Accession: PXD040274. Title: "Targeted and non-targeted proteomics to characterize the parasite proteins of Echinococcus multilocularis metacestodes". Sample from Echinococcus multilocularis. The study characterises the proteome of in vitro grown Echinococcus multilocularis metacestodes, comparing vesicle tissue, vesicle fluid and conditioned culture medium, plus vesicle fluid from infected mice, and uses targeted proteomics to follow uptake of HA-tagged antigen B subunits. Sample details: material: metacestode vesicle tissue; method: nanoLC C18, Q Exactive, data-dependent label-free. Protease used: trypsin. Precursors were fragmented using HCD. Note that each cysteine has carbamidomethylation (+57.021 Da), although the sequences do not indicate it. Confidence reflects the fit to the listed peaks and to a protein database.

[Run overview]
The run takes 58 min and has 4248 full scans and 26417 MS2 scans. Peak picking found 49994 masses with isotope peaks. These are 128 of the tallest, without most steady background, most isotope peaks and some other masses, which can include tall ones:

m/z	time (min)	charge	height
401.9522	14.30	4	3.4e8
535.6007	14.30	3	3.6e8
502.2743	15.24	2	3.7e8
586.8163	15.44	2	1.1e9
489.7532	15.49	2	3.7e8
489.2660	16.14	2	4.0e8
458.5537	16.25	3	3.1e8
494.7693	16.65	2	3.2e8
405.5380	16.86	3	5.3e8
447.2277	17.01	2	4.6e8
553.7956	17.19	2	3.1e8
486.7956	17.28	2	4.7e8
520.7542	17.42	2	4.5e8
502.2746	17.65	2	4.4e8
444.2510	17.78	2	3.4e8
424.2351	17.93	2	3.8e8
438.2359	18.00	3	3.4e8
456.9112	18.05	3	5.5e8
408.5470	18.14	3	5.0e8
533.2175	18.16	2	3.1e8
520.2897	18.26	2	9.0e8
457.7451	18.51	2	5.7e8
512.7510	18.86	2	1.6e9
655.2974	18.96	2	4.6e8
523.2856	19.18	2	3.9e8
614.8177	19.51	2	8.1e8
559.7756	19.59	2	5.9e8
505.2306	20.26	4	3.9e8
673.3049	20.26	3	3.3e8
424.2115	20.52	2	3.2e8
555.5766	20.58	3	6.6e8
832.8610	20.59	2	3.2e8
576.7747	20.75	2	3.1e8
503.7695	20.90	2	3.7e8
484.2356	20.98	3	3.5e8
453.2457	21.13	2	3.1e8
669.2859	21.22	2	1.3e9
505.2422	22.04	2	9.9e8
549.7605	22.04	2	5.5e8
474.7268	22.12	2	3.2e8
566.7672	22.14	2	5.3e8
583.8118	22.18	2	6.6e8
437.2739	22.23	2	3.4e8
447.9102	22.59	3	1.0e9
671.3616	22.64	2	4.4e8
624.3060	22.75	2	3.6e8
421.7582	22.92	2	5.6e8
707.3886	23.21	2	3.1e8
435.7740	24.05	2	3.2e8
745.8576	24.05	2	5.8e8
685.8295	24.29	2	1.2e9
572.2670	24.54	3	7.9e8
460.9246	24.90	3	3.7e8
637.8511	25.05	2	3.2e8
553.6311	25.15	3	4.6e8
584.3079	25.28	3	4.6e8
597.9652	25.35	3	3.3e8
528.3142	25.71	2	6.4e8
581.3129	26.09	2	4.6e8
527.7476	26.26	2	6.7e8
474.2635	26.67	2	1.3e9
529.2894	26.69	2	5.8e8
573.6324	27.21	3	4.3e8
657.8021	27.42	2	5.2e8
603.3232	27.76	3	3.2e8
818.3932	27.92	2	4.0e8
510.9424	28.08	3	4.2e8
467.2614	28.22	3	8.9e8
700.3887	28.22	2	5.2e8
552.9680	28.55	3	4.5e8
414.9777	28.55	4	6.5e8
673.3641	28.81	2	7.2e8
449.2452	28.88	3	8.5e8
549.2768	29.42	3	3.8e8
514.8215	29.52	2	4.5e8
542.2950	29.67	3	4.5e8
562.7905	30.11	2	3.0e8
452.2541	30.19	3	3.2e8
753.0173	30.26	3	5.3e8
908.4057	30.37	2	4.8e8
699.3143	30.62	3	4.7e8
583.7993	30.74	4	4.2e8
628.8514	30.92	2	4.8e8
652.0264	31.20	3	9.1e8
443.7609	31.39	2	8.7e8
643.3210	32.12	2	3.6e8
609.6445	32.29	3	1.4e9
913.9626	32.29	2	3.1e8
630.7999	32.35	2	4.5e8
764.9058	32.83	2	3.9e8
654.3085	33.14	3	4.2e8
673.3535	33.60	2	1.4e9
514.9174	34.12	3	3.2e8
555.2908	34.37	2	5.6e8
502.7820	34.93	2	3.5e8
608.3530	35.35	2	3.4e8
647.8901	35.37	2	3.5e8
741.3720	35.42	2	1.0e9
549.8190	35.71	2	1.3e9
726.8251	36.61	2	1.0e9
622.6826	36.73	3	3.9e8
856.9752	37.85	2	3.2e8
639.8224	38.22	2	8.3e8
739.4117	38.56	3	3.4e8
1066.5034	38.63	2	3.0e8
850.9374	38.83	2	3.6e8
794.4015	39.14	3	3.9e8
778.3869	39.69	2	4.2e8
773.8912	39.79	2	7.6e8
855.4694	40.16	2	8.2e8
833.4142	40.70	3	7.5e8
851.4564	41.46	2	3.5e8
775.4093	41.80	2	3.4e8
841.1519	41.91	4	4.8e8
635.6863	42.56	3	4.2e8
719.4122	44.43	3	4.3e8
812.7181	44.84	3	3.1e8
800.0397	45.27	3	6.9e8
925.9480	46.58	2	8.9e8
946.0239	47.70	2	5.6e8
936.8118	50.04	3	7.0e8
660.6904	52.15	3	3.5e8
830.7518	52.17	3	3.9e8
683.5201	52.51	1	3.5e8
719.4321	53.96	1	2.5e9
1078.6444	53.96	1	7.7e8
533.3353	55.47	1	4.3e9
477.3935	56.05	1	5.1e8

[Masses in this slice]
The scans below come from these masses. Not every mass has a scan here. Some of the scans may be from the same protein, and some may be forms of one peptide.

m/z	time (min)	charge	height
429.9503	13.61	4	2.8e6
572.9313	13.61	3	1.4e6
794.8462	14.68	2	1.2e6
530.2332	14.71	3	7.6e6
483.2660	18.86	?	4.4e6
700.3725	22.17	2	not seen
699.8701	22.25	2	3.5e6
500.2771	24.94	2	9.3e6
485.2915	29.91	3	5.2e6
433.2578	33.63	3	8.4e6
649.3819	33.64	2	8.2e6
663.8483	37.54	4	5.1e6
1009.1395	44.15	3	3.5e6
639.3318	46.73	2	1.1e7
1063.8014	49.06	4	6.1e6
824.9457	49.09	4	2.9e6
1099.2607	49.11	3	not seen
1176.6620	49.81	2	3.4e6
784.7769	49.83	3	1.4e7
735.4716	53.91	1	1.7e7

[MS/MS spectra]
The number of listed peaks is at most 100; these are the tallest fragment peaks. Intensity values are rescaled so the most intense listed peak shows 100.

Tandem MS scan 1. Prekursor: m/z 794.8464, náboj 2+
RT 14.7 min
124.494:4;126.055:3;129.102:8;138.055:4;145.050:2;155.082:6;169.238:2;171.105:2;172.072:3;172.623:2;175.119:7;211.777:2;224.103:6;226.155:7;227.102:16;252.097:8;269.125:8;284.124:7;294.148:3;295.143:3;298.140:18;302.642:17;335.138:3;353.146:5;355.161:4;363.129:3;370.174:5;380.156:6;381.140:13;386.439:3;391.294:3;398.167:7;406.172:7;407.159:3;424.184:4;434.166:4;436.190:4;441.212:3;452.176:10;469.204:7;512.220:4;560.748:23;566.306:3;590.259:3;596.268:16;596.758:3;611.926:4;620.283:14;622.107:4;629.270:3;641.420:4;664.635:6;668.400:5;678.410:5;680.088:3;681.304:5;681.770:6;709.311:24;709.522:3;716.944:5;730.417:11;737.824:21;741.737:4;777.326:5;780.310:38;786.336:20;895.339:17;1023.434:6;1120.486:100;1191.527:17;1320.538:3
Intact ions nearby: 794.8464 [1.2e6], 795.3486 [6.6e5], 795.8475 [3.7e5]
Rank 1: NGPEAPKDCPSTCR - 99%
Protein: UDP-N-acetylglucosamine diphosphorylase (EmuJ_000774100, A0A068Y6L6)
Fragment annotation:
internal GP: 155.08
b2: 172.07
y1: 175.12
internal PK: 226.16
internal PE: 227.10
b3-NH3: 252.10
b3: 269.13
internal GPE: 284.12
internal PEA: 298.14
internal GPEA: 355.16
a4: 370.17
b4-H2O: 380.16
b4-NH3: 381.14
b4: 398.17
y3: 436.19
a5: 441.21
b5-NH3: 452.18
b5: 469.20
y8 2+: 512.22
y9 2+: 560.75
y10 2+: 596.27
y5: 620.28
y12 2+: 709.31
y13 2+: 737.82
y6: 780.31
parent-NH3 2+: 786.34
y7: 895.34
y8: 1023.43
y9: 1120.49
y10: 1191.53

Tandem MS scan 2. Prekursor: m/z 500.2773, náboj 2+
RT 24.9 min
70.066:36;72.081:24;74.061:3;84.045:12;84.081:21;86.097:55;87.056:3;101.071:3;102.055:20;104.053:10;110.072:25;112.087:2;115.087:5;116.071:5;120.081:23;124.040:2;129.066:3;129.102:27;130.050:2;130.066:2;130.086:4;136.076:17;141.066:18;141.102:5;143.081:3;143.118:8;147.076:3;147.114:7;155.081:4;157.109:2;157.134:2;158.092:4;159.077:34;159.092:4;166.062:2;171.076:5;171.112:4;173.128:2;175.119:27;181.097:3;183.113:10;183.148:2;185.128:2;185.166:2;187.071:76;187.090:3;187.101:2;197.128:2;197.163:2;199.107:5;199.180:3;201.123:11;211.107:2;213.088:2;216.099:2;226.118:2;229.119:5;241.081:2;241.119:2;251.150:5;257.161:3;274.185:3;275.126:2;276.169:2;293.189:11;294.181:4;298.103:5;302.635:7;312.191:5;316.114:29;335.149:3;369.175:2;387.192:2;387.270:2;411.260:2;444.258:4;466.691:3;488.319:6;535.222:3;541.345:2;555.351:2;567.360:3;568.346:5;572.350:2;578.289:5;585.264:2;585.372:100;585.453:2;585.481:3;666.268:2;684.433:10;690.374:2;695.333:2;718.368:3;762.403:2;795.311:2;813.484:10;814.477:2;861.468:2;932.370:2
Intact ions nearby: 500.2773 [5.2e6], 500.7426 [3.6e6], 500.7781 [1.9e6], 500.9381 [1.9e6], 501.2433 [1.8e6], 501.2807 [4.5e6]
Rank 1: GEEVPTLVR - 99%
Protein: UDP-N-acetylglucosamine diphosphorylase (EmuJ_000774100, A0A068Y6L6)
Fragment annotation:
immonium P: 70.07
immonium V: 72.08
immonium T: 74.06
immonium E-H2O: 84.05
immonium L/I: 86.10
immonium E: 102.06
immonium R-NH3: 112.09
y1-H2O: 157.11
y1-NH3: 158.09
a2: 159.08
internal PT-CO: 171.11
y1: 175.12
internal PT-H2O: 181.10
b2: 187.07
internal VP: 197.13
internal PT: 199.11
internal EV-CO: 201.12
internal EV-H2O: 211.11
internal EV: 229.12
y2-NH3: 257.16
y2: 274.19
y5 2+: 293.19
internal PTL-H2O: 294.18
b3-H2O: 298.10
internal PTL: 312.19
b3: 316.11
y3: 387.27
internal VPTL: 411.26
y4: 488.32
y5-H2O: 567.36
y5-NH3: 568.35
y5: 585.37
y6: 684.43
y7: 813.48

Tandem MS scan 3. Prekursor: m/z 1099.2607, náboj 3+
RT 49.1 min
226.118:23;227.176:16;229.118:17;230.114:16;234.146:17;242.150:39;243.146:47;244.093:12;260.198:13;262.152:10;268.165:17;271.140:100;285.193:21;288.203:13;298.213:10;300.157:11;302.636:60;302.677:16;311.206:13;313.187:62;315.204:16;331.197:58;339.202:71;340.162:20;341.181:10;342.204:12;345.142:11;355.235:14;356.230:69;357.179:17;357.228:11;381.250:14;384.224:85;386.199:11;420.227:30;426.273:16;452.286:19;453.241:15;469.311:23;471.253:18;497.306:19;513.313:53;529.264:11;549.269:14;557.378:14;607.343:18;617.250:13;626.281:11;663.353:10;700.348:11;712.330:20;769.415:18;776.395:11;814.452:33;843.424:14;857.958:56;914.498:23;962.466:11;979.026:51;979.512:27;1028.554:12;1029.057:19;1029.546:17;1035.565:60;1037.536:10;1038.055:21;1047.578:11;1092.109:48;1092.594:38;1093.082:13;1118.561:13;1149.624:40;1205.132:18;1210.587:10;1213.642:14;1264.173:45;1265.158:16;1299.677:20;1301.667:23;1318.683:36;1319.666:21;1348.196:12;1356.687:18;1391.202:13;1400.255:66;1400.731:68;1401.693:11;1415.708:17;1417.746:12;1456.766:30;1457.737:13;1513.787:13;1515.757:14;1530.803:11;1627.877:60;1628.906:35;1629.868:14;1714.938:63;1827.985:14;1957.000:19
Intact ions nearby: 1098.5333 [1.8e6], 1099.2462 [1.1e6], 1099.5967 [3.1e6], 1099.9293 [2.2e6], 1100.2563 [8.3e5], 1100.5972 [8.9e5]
Rank 1: AAGALLSNATQDIIEISPLVSLRGENLECLK - 99%
Protein: UDP-N-acetylglucosamine diphosphorylase (EmuJ_000774100, A0A068Y6L6)
Fragment annotation:
internal LL: 227.18
internal DI: 229.12
internal TQ: 230.11
internal GAL: 242.15
a4: 243.15
internal QD: 244.09
y2: 260.20
b4: 271.14
internal ALL: 298.21
internal AGAL: 313.19
internal DII: 342.20
internal TQD: 345.14
internal GALL: 355.24
a5: 356.23
internal QDI: 357.18
b5: 384.22
y3: 420.23
a6: 469.31
b6: 497.31
y4: 549.27
b9: 769.42
y6: 776.40
y14 2+: 814.45
y15 2+: 857.96
y16 2+: 914.50
y8: 962.47
y17 2+: 979.03
y18 2+: 1035.57
y19 2+: 1092.11
y9: 1118.56
y20 2+: 1149.62
y21-NH3 2+: 1205.13
y21 2+: 1213.64
y22 2+: 1264.17
y23 2+: 1299.68
y11-NH3: 1301.67
y11: 1318.68
y24-NH3 2+: 1348.20
y25-H2O 2+: 1391.20
y25 2+: 1400.26
y12-NH3: 1400.73
y12: 1417.75
y26 2+: 1456.77
y13-NH3: 1513.79
y13: 1530.80
y14: 1627.88
y15: 1714.94
y16: 1827.99

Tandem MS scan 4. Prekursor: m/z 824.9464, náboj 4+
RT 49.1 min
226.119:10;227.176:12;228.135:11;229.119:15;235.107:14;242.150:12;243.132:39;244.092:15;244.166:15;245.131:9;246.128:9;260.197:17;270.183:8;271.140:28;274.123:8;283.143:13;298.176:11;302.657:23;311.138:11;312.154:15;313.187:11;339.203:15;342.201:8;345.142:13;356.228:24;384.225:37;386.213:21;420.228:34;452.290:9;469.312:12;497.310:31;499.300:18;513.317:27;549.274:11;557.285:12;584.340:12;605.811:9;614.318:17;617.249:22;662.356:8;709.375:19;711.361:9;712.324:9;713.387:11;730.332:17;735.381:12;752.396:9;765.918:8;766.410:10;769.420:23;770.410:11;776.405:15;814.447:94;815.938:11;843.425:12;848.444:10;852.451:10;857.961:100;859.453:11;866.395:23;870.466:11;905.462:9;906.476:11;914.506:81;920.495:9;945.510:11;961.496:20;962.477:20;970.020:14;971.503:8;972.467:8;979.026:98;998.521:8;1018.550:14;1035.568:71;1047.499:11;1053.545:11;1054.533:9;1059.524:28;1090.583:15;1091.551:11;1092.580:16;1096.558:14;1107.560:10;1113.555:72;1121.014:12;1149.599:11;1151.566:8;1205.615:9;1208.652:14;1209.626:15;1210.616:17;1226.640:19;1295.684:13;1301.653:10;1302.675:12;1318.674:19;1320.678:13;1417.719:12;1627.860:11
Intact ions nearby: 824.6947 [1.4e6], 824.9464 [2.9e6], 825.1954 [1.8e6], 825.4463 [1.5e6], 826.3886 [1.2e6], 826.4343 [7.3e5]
Rank 1: AAGALLSNATQDIIEISPLVSLRGENLECLK via the M+1 peak - 99%
Protein: UDP-N-acetylglucosamine diphosphorylase (EmuJ_000774100, A0A068Y6L6)
Fragment annotation:
internal LL: 227.18
internal NL: 228.14
internal DI: 229.12
internal GAL: 242.15
internal IE: 243.13
internal QD: 244.09
internal CL-CO: 246.13
y2: 260.20
b4: 271.14
internal CL: 274.12
internal ISP: 298.18
internal AGAL: 313.19
internal DII: 342.20
internal TQD: 345.14
a5: 356.23
b5: 384.23
y3: 420.23
a6: 469.31
b6: 497.31
y4: 549.27
b7: 584.34
y5: 662.36
y12 2+: 709.38
b9-NH3: 752.40
y13 2+: 765.92
b9: 769.42
y6: 776.41
y14 2+: 814.45
b10-H2O: 852.45
y15 2+: 857.96
b10: 870.47
y16 2+: 914.51
y17-H2O 2+: 970.02
y17 2+: 979.03
b11: 998.52
y18 2+: 1035.57
b12: 1113.56
b13-NH3: 1209.63
b13: 1226.64
y11-NH3: 1301.65
y11: 1318.67

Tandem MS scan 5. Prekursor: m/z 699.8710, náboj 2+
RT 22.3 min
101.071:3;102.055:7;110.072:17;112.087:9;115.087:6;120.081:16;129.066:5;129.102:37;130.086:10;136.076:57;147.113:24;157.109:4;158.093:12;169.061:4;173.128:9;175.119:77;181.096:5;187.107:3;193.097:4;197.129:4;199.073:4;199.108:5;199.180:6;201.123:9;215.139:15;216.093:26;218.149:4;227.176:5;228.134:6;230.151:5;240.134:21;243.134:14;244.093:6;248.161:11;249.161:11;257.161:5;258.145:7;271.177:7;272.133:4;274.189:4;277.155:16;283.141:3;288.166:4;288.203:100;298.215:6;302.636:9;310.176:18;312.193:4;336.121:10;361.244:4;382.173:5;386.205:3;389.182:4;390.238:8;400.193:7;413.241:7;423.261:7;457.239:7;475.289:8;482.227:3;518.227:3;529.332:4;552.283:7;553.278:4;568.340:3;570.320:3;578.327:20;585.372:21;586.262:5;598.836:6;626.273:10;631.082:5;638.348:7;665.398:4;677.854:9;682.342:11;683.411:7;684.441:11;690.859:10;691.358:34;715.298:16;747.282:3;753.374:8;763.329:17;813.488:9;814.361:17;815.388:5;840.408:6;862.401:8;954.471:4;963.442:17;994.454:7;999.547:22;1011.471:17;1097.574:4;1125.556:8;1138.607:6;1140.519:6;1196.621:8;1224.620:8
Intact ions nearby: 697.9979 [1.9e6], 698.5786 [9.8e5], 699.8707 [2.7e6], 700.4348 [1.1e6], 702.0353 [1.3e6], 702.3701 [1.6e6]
Relative to scan 2, the neutral mass is about 399.19 Da heavier. Recurring here: that scan's y1, y2, y5, y6 and y7. Shifted by that mass: scan 2's b2 to 586.26 (b5 here), b3 to 715.30 (b6 here).
Rank 1: NERGEEVPTLVR - 99%
Protein: UDP-N-acetylglucosamine diphosphorylase (EmuJ_000774100, A0A068Y6L6)
Fragment annotation:
immonium E: 102.06
immonium R-NH3: 112.09
y1-H2O: 157.11
y1-NH3: 158.09
y1: 175.12
b2: 244.09
y2-NH3: 257.16
y2: 274.19
internal PTL: 312.19
b3: 400.19
y5-NH3: 568.34
y10 2+: 578.33
y5: 585.37
b5: 586.26
y6: 684.44
parent-H2O 2+: 690.86
parent-NH3 2+: 691.36
b6: 715.30
y7: 813.49
b7: 814.36
b9-H2O: 994.45
y9: 999.55
b10: 1125.56
y10-NH3: 1138.61
a11: 1196.62
b11: 1224.62
Apparently also in the isolation window: GSLEGNSDYNLTK/2 at m/z 699.33, with y1 147.11, y2 248.16, b3 258.15, y3 361.24, y4 475.29, y5 638.35, y6 753.37, y7 840.41, y9 1011.47, y10 1140.52

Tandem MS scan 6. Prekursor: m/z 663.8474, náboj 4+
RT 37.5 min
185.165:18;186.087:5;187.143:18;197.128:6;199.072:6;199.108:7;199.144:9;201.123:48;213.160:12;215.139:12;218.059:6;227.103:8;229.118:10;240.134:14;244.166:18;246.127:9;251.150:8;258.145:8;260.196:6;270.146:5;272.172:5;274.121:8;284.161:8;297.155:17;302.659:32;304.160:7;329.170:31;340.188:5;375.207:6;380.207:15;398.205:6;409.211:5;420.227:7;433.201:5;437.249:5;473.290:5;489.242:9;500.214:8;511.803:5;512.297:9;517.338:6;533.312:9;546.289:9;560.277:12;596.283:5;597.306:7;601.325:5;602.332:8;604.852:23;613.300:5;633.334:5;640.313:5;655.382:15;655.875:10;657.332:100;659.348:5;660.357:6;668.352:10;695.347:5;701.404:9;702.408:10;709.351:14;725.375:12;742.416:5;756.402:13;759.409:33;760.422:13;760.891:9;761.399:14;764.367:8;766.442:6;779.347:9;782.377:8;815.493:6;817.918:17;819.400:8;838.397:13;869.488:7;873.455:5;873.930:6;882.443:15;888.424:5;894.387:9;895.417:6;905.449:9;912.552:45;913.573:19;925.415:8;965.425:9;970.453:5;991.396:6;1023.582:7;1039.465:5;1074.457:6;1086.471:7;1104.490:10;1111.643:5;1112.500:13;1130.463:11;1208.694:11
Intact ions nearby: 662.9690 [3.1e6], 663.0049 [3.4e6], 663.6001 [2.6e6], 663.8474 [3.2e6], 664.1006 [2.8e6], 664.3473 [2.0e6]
Rank 1: VPHFDVSMGCLVTPAQPNALKLEK via the M+1 peak - 99%
Protein: UDP-N-acetylglucosamine diphosphorylase (EmuJ_000774100, A0A068Y6L6)
Fragment annotation:
b2: 197.13
y2-H2O: 258.15
y12 3+: 437.25
y9-H2O 2+: 511.80
y9-NH3 2+: 512.30
y4: 517.34
b5: 596.28
y11 2+: 604.85
y12 2+: 655.38
parent-NH3 4+: 659.35
b6: 695.35
b7-H2O: 764.37
b7: 782.38
y7: 815.49
b8-H2O: 895.42
y8: 912.55
b9: 970.45
y9-NH3: 1023.58
y10: 1111.64
b10: 1130.46
y11: 1208.69

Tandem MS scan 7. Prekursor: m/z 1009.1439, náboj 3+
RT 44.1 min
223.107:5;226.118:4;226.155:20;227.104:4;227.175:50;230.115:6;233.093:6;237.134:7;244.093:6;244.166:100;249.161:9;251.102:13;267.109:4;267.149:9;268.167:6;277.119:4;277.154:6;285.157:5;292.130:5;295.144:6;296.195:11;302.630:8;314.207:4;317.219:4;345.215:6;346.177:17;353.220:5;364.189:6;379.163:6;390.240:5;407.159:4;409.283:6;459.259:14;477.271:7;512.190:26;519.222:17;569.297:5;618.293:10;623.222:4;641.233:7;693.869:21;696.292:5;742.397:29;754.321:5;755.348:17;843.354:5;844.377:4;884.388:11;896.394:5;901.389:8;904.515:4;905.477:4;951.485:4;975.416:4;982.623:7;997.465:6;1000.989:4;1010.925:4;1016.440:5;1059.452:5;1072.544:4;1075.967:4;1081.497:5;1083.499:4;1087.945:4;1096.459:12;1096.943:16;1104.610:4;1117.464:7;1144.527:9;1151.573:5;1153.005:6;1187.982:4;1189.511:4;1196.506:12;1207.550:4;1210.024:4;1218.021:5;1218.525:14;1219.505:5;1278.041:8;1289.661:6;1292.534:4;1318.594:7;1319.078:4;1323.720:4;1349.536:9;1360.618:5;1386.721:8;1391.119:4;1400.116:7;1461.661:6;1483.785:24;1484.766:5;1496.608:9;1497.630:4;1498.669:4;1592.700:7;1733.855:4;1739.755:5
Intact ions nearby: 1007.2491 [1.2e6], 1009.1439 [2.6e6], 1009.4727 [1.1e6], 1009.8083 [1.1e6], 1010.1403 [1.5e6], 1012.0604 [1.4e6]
Rank 1: LLYSLGNICNHFMTTDFLEHVCDPK via the M+1 peak - 90%
Protein: UDP-N-acetylglucosamine diphosphorylase (EmuJ_000774100, A0A068Y6L6)
Fragment annotation:
y2-H2O: 226.16
b2: 227.18
y2: 244.17
internal LGN: 285.16
b3: 390.24
b4-H2O: 459.26
b4: 477.27
internal HVCD: 512.19
y4: 519.22
y5: 618.29
y6: 755.35
y7: 884.39
y8: 997.47
y17 2+: 1075.97
y9: 1144.53
y19 2+: 1189.51
y20 2+: 1218.02
y20 2+ M+1: 1218.53
y11: 1360.62
b23 2+: 1391.12
y12: 1461.66
y13: 1592.70
y14: 1739.76

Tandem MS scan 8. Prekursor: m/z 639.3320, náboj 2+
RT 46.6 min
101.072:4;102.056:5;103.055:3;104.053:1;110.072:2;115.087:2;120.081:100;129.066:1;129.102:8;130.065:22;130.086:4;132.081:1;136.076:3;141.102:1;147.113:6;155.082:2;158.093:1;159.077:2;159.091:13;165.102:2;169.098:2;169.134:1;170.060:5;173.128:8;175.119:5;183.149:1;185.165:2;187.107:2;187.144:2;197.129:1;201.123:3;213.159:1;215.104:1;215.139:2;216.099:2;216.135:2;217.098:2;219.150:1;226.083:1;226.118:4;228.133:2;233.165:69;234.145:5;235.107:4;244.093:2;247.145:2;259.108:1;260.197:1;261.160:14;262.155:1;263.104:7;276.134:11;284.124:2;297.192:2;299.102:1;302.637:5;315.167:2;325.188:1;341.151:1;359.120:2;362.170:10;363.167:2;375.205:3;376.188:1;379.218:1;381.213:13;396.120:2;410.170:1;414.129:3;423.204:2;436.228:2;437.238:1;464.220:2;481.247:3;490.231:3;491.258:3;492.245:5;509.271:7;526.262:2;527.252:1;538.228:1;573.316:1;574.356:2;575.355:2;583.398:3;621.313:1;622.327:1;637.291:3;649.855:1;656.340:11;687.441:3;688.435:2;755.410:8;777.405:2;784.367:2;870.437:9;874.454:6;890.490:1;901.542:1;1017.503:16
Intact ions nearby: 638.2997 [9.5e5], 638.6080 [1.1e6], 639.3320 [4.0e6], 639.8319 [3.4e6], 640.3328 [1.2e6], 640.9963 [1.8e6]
Rank 1: FIFDVFQFSK - 99%
Protein: UDP-N-acetylglucosamine diphosphorylase (EmuJ_000774100, A0A068Y6L6)
Fragment annotation:
immonium Q: 101.07
immonium F: 120.08
y1-H2O: 129.10
y1-NH3: 130.09
y1: 147.11
internal DV-CO: 187.11
internal DV: 215.10
y2-H2O: 216.14
internal FS-H2O: 217.10
internal VF-CO: 219.15
a2: 233.17
y2: 234.15
internal FS: 235.11
internal VF: 247.15
b2: 261.16
internal FD: 263.10
internal FQ: 276.13
internal FDV: 362.17
internal QFS: 363.17
internal VFQ: 375.21
internal IFD: 376.19
y3: 381.21
internal FQF: 423.20
internal DVFQ: 490.23
y4-H2O: 491.26
y4-NH3: 492.25
y4: 509.27
b5: 622.33
y5: 656.34
y6: 755.41
y7: 870.44
y8: 1017.50

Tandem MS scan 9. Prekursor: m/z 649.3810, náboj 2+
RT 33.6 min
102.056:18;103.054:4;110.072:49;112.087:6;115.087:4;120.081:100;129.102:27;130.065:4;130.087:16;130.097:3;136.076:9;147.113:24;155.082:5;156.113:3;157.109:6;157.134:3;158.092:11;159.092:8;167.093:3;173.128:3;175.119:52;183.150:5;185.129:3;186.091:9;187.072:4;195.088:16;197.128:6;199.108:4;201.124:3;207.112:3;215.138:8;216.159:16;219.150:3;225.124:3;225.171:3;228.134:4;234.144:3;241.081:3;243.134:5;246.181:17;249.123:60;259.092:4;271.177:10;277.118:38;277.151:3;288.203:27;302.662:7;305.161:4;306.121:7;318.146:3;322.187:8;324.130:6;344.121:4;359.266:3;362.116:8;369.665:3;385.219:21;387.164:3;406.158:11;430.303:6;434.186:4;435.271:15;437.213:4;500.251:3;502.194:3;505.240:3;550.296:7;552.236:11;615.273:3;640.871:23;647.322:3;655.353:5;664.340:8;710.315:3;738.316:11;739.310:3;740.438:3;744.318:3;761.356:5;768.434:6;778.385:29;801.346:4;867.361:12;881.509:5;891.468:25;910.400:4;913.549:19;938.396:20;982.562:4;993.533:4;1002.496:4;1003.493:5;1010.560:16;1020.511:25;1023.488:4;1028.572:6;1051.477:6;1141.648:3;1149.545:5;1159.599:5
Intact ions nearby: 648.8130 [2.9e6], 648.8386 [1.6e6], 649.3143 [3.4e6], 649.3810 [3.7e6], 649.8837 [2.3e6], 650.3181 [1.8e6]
Rank 1: RIDGVNILELR - 99%
Protein: UDP-N-acetylglucosamine diphosphorylase (EmuJ_000774100, A0A068Y6L6)
Fragment annotation:
immonium E: 102.06
immonium R-NH3: 112.09
y1-H2O: 157.11
y1-NH3: 158.09
y1: 175.12
y2-NH3: 271.18
y2: 288.20
b3: 385.22
parent-NH3 2+: 640.87
b6: 655.35
a7: 740.44
b7: 768.43
y8: 913.55
a9: 982.56
b9-NH3: 993.53
b9: 1010.56
y9: 1028.57
y10: 1141.65

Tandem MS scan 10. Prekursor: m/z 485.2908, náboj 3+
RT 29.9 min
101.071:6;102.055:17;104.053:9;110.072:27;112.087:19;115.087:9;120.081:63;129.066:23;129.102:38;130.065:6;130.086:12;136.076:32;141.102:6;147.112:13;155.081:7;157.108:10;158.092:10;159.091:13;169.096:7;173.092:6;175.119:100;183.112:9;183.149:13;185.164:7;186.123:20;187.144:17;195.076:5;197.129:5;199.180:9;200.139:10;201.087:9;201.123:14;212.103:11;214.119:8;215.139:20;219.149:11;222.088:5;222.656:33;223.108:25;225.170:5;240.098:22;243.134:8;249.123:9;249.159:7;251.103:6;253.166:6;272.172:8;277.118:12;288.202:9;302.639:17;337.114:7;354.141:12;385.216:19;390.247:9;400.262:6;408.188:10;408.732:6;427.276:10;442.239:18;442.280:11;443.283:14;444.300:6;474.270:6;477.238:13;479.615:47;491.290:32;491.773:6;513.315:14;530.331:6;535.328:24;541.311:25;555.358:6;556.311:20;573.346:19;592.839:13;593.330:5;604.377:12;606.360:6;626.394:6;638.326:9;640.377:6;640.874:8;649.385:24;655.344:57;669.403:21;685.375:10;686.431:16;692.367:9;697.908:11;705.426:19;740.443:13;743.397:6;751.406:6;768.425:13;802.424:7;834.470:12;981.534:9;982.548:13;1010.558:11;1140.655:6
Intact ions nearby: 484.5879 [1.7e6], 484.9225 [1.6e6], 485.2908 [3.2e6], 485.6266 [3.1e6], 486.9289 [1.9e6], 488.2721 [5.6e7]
Relative to scan 9, this peptide measures about 156.10 Da heavier. Shared peaks include scan 9's b3, b6, b7, b9 and y1. Moved by the same mass: that scan's y2 to 444.30 (y3 here).
Rank 1: RIDGVNILELRR - 99%
Protein: UDP-N-acetylglucosamine diphosphorylase (EmuJ_000774100, A0A068Y6L6)
Fragment annotation:
immonium E: 102.06
immonium R-NH3: 112.09
y1-H2O: 157.11
y1-NH3: 158.09
y1: 175.12
y3 2+: 222.66
b2-NH3: 253.17
b3: 385.22
y6 2+: 400.26
y3-NH3: 427.28
b4: 442.24
y3: 444.30
parent-NH3 3+: 479.62
a5: 513.32
y9 2+: 535.33
b5: 541.31
y4-NH3: 556.31
y4: 573.35
y10 2+: 592.84
b6-NH3: 638.33
b11 2+: 640.38
y11-NH3 2+: 640.87
y11 2+: 649.39
b6: 655.34
y5-NH3: 669.40
y5: 686.43
a7: 740.44
b7-NH3: 751.41
b7: 768.43
b9: 1010.56
Apparently also in the isolation window: EQNVFETLTSKR/3 at m/z 484.59, with y3 390.25, y4 491.29, y5 604.38, y6 705.43, y7 834.47, y8 981.53

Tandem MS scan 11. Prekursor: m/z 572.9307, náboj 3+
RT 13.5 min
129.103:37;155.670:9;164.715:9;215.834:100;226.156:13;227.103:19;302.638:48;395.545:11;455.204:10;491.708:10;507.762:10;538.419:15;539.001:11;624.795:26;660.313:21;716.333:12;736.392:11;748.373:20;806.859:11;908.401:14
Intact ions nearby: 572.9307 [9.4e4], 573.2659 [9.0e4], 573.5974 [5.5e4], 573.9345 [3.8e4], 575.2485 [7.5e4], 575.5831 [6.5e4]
Relative to scan 1, this peptide measures about 128.09 Da heavier. Moved by the same mass, divided by the ion's charge: scan 1's y5 to 748.37 (y6 here), y6 to 908.40 (y7 here), y9 2+ to 624.80 (y10 2+ here), y10 2+ to 660.31 (y11 2+ here).
Rank 1: NGPEAPKDCPSTCRK - 90%
Protein: UDP-N-acetylglucosamine diphosphorylase (EmuJ_000774100, A0A068Y6L6)
Fragment annotation:
y1-H2O: 129.10
y10 2+: 624.80
y11 2+: 660.31
y12-NH3 2+: 716.33
y6: 748.37
y7: 908.40

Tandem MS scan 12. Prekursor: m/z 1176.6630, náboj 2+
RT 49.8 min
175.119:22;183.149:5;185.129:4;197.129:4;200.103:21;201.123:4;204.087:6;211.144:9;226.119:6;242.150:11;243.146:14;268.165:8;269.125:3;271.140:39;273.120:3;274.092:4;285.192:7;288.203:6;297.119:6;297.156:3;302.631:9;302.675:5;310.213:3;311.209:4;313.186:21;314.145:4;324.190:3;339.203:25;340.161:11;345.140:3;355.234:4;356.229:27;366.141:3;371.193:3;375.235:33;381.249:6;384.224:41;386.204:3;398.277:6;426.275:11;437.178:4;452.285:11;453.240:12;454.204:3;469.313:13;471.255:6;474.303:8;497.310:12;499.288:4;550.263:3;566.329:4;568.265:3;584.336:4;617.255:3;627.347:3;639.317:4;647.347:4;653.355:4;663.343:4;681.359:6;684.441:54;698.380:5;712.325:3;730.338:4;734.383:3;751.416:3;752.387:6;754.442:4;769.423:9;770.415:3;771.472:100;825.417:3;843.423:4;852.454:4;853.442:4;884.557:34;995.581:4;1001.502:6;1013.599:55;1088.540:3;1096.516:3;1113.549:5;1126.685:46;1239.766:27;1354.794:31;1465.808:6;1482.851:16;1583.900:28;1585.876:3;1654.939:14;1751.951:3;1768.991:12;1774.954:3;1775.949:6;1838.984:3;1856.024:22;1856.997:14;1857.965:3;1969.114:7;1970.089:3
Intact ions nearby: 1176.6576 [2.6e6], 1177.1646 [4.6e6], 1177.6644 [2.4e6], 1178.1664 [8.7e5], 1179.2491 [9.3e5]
Compared with scan 3, the neutral mass is about 943.45 Da lighter. Shared peaks include scan 3's b4, b5, b6 and b9. Moved by the same mass: scan 3's y11 to 375.24 (y3 here), y12 to 474.30 (y4 here), y14 to 684.44 (y6 here), y15 to 771.47 (y7 here), y16 to 884.56 (y8 here).
Rank 1: AAGALLSNATQDIIEISPLVSLR - 99%
Protein: UDP-N-acetylglucosamine diphosphorylase (EmuJ_000774100, A0A068Y6L6)
Fragment annotation:
y1: 175.12
internal PL-CO: 183.15
internal AL: 185.13
b3: 200.10
internal LS: 201.12
internal PL: 211.14
internal GAL: 242.15
a4: 243.15
b4: 271.14
internal SNA: 273.12
y2: 288.20
internal PLV: 310.21
internal AGAL: 313.19
internal TQD: 345.14
internal GALL: 355.23
a5: 356.23
y3: 375.24
b5: 384.22
internal LSNA: 386.20
a6: 469.31
y4: 474.30
b6: 497.31
b7-H2O: 566.33
b7: 584.34
b8-NH3: 681.36
y6: 684.44
b8: 698.38
b9-H2O: 751.42
b9-NH3: 752.39
y7-NH3: 754.44
b9: 769.42
y7: 771.47
b10-H2O: 852.45
b10-NH3: 853.44
y8: 884.56
y9-H2O: 995.58
y9: 1013.60
b12: 1113.55
y10: 1126.69
y11: 1239.77
y12: 1354.79
y13: 1482.85
y14: 1583.90
y15: 1654.94
y16-NH3: 1751.95
y16: 1768.99
y17-NH3: 1838.98
y17: 1856.02

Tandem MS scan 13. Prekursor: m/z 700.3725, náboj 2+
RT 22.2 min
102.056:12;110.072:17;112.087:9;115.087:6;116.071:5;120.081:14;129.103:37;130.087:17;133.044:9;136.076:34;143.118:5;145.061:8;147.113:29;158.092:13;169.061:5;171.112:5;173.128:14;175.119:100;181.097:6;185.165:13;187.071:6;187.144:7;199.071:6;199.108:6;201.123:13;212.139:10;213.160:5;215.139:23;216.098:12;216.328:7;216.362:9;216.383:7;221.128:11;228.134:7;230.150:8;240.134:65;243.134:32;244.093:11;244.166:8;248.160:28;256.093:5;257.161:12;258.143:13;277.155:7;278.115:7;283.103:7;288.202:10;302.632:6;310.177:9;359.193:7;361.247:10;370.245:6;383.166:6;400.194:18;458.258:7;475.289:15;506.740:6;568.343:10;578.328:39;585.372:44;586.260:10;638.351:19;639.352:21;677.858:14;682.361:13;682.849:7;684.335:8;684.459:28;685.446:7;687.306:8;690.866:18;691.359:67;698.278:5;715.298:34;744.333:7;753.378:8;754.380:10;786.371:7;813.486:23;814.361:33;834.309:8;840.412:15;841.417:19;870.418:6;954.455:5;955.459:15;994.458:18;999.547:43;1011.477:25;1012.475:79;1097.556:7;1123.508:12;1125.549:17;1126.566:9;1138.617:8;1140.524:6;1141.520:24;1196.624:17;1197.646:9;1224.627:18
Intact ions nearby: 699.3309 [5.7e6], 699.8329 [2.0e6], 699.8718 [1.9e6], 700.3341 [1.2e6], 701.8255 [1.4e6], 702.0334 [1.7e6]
Rank 1: NERGEEVPTLVR via the M+1 peak - 99%
Protein: UDP-N-acetylglucosamine diphosphorylase (EmuJ_000774100, A0A068Y6L6)
Fragment annotation:
immonium E: 102.06
immonium R-NH3: 112.09
y1-NH3: 158.09
internal GE-H2O: 169.06
internal PT-CO: 171.11
y1: 175.12
internal PT-H2O: 181.10
internal LV-CO: 185.17
internal GE: 187.07
internal TL-CO: 187.14
internal PT: 199.11
internal LV: 213.16
internal TL: 215.14
a2: 216.10
b2: 244.09
y2-NH3: 257.16
y3-NH3: 370.25
b3-NH3: 383.17
b3: 400.19
b9 2+: 506.74
y5-NH3: 568.34
y10 2+: 578.33
y5: 585.37
b5: 586.26
a6: 687.31
parent-H2O 2+: 690.87
parent-NH3 2+: 691.36
b6-NH3: 698.28
b6: 715.30
a7: 786.37
y7: 813.49
b7: 814.36
b9-H2O: 994.46
y9: 999.55
b9: 1012.48
a10: 1097.56
b10: 1125.55
y10-NH3: 1138.62
a11: 1196.62
b11: 1224.63

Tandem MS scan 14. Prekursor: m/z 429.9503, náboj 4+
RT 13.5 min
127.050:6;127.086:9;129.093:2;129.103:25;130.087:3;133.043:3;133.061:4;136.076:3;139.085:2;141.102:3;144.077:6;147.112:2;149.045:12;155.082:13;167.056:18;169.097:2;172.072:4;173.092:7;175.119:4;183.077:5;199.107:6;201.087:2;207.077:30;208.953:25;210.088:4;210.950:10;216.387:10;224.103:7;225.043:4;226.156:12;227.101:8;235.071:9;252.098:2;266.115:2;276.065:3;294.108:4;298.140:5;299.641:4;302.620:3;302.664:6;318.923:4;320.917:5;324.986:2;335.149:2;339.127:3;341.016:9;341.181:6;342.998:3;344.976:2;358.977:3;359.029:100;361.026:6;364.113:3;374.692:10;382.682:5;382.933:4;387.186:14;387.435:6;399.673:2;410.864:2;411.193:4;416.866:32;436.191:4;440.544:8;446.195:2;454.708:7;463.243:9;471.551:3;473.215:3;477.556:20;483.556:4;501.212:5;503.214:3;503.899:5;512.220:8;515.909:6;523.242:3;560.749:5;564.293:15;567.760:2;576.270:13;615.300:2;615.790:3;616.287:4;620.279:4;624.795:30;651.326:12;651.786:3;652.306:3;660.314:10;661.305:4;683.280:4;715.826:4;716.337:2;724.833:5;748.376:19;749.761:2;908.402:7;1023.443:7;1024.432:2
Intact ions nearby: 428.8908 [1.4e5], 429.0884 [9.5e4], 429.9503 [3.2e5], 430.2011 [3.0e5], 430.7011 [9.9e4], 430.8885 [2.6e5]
Same neutral mass as scan 11, in a different charge state and at about the same time. The peaks in common include that scan's y6, y7, y10 2+ and y11 2+.
Rank 1: NGPEAPKDCPSTCRK - 99%
Protein: UDP-N-acetylglucosamine diphosphorylase (EmuJ_000774100, A0A068Y6L6)
Fragment annotation:
y1-H2O: 129.10
y1-NH3: 130.09
immonium C(cam): 133.04
a2: 144.08
y1: 147.11
b2: 172.07
b3-NH3: 252.10
internal PEA: 298.14
internal PKD: 341.18
y6 2+: 374.69
y13 4+: 387.19
y13 4+ M+1: 387.44
y10 3+: 416.87
y11 3+: 440.54
y7-NH3 2+: 446.20
y7 2+: 454.71
y3: 463.24
y12 3+: 483.56
internal PKDC: 501.21
y8-H2O 2+: 503.21
y8 2+: 512.22
y13 3+: 515.91
y4: 564.29
y9-NH3 2+: 567.76
y9 2+: 576.27
y10-H2O 2+: 615.79
y10-NH3 2+: 616.29
y10 2+: 624.80
y5: 651.33
y11 2+: 660.31
y12-H2O 2+: 715.83
y12 2+: 724.83
y6: 748.38
y7: 908.40
y8: 1023.44

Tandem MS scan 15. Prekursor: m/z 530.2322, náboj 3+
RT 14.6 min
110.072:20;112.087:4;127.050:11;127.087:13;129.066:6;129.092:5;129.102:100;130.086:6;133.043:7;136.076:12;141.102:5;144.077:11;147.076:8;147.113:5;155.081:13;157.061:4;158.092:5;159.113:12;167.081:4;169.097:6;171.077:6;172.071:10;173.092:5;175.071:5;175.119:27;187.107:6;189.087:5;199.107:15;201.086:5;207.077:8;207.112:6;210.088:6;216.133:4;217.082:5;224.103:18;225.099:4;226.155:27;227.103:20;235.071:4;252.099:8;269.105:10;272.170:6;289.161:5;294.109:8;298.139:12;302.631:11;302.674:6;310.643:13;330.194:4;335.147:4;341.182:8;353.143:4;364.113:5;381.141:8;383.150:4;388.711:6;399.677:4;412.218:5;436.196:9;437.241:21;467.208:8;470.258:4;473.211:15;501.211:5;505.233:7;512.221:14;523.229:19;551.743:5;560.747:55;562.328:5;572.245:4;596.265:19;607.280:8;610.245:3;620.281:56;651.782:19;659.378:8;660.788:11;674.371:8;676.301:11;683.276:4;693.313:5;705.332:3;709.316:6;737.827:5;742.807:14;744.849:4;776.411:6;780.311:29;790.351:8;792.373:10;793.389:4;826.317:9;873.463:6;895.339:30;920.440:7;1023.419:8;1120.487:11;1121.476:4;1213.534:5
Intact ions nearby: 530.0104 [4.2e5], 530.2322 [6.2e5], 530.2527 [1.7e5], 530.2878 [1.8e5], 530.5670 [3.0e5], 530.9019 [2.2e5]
The same neutral mass as scan 1, at another charge and at about the same time. Recurring here: that scan's y6, y7, y8 2+, y9, y9 2+, y10 2+, y12 2+ and y13 2+.
Rank 1: NGPEAPKDCPSTCR - 99%
Protein: UDP-N-acetylglucosamine diphosphorylase (EmuJ_000774100, A0A068Y6L6)
Fragment annotation:
immonium R-NH3: 112.09
immonium C(cam): 133.04
a2: 144.08
y1-NH3: 158.09
b2: 172.07
y1: 175.12
y3-NH3 2+: 210.09
b3-NH3: 252.10
internal PEA: 298.14
y5 2+: 310.64
y2: 335.15
internal PKD: 341.18
b4-NH3: 381.14
internal APKD: 412.22
y3: 436.20
y12 3+: 473.21
internal PKDC: 501.21
y8 2+: 512.22
y4: 523.23
y9-H2O 2+: 551.74
y9 2+: 560.75
y10 2+: 596.27
y5: 620.28
y11-H2O 2+: 651.78
y11 2+: 660.79
y12 2+: 709.32
y13 2+: 737.83
y6: 780.31
y7: 895.34
y9: 1120.49

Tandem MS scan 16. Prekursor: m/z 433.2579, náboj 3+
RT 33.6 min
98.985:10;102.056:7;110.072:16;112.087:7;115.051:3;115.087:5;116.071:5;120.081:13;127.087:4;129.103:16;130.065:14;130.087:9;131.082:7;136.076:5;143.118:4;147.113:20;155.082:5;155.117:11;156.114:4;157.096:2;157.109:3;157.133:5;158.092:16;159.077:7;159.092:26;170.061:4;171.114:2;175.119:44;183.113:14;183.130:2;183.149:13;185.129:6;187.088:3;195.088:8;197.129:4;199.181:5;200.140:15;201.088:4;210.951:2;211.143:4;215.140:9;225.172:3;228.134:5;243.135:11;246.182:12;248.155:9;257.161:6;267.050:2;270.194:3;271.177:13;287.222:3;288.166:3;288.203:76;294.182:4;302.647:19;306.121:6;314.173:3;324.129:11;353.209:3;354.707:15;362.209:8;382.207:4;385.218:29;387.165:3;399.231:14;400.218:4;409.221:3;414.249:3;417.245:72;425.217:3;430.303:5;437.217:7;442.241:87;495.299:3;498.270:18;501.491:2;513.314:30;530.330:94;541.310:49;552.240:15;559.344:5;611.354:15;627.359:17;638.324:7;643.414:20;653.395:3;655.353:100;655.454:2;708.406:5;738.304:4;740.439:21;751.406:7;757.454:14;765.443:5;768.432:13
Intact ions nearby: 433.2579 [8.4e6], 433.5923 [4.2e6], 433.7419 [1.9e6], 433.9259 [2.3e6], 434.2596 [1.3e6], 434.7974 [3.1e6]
The same neutral mass as scan 9, in a different charge state and at about the same time. Recurring here: that scan's b3, b6, b7, y1 and y2.
Rank 1: RIDGVNILELR - 99%
Protein: UDP-N-acetylglucosamine diphosphorylase (EmuJ_000774100, A0A068Y6L6)
Fragment annotation:
immonium E: 102.06
immonium R-NH3: 112.09
b2-NH3 2+: 127.09
internal GV-CO: 129.10
internal GV: 157.10
y1-H2O: 157.11
y1-NH3: 158.09
y1: 175.12
internal NI-CO: 200.14
internal LE-CO: 215.14
internal NI: 228.13
internal LE: 243.14
b2: 270.19
y2-NH3: 271.18
y2: 288.20
b3: 385.22
y3-H2O: 399.23
y3-NH3: 400.22
a4: 414.25
y3: 417.25
b4-NH3: 425.22
b4: 442.24
a5: 513.31
y4: 530.33
b5: 541.31
a6: 627.36
b6-NH3: 638.32
y5: 643.41
b6: 655.35
a7: 740.44
b7-NH3: 751.41
y6: 757.45
b7: 768.43

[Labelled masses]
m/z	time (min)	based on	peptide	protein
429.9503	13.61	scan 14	NGPEAPKDCPSTCRK	UDP-N-acetylglucosamine diphosphorylase (A0A068Y6L6)
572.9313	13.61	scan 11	NGPEAPKDCPSTCRK	UDP-N-acetylglucosamine diphosphorylase (A0A068Y6L6)
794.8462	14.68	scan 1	NGPEAPKDCPSTCR	UDP-N-acetylglucosamine diphosphorylase (A0A068Y6L6)
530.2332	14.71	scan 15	NGPEAPKDCPSTCR	UDP-N-acetylglucosamine diphosphorylase (A0A068Y6L6)
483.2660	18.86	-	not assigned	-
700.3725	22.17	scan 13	NERGEEVPTLVR via the M+1 peak	UDP-N-acetylglucosamine diphosphorylase (A0A068Y6L6)
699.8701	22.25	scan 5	NERGEEVPTLVR	UDP-N-acetylglucosamine diphosphorylase (A0A068Y6L6)
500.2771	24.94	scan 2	GEEVPTLVR	UDP-N-acetylglucosamine diphosphorylase (A0A068Y6L6)
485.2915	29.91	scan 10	RIDGVNILELRR	UDP-N-acetylglucosamine diphosphorylase (A0A068Y6L6)
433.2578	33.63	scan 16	RIDGVNILELR	UDP-N-acetylglucosamine diphosphorylase (A0A068Y6L6)
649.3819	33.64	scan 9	RIDGVNILELR	UDP-N-acetylglucosamine diphosphorylase (A0A068Y6L6)
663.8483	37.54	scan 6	VPHFDVSMGCLVTPAQPNALKLEK via the M+1 peak	UDP-N-acetylglucosamine diphosphorylase (A0A068Y6L6)
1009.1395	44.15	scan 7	LLYSLGNICNHFMTTDFLEHVCDPK via the M+1 peak	UDP-N-acetylglucosamine diphosphorylase (A0A068Y6L6)
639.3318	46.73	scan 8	FIFDVFQFSK	UDP-N-acetylglucosamine diphosphorylase (A0A068Y6L6)
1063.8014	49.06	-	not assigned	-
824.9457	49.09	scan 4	AAGALLSNATQDIIEISPLVSLRGENLECLK via the M+1 peak	UDP-N-acetylglucosamine diphosphorylase (A0A068Y6L6)
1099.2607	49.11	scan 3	AAGALLSNATQDIIEISPLVSLRGENLECLK	UDP-N-acetylglucosamine diphosphorylase (A0A068Y6L6)
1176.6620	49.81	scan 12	AAGALLSNATQDIIEISPLVSLR	UDP-N-acetylglucosamine diphosphorylase (A0A068Y6L6)
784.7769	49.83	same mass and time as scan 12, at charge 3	AAGALLSNATQDIIEISPLVSLR	UDP-N-acetylglucosamine diphosphorylase (A0A068Y6L6)
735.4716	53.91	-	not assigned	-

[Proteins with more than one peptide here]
- Scans 1, 2, 3, 4, 5, 6, 7, 8, 9, 10, 11, 12, 13, 14, 15 and 16: 11 peptides of UDP-N-acetylglucosamine diphosphorylase (EmuJ_000774100, A0A068Y6L6). These scans cover residues 340-364, 378-411, 429-443, 455-485 and 488-511 of its 553 residues.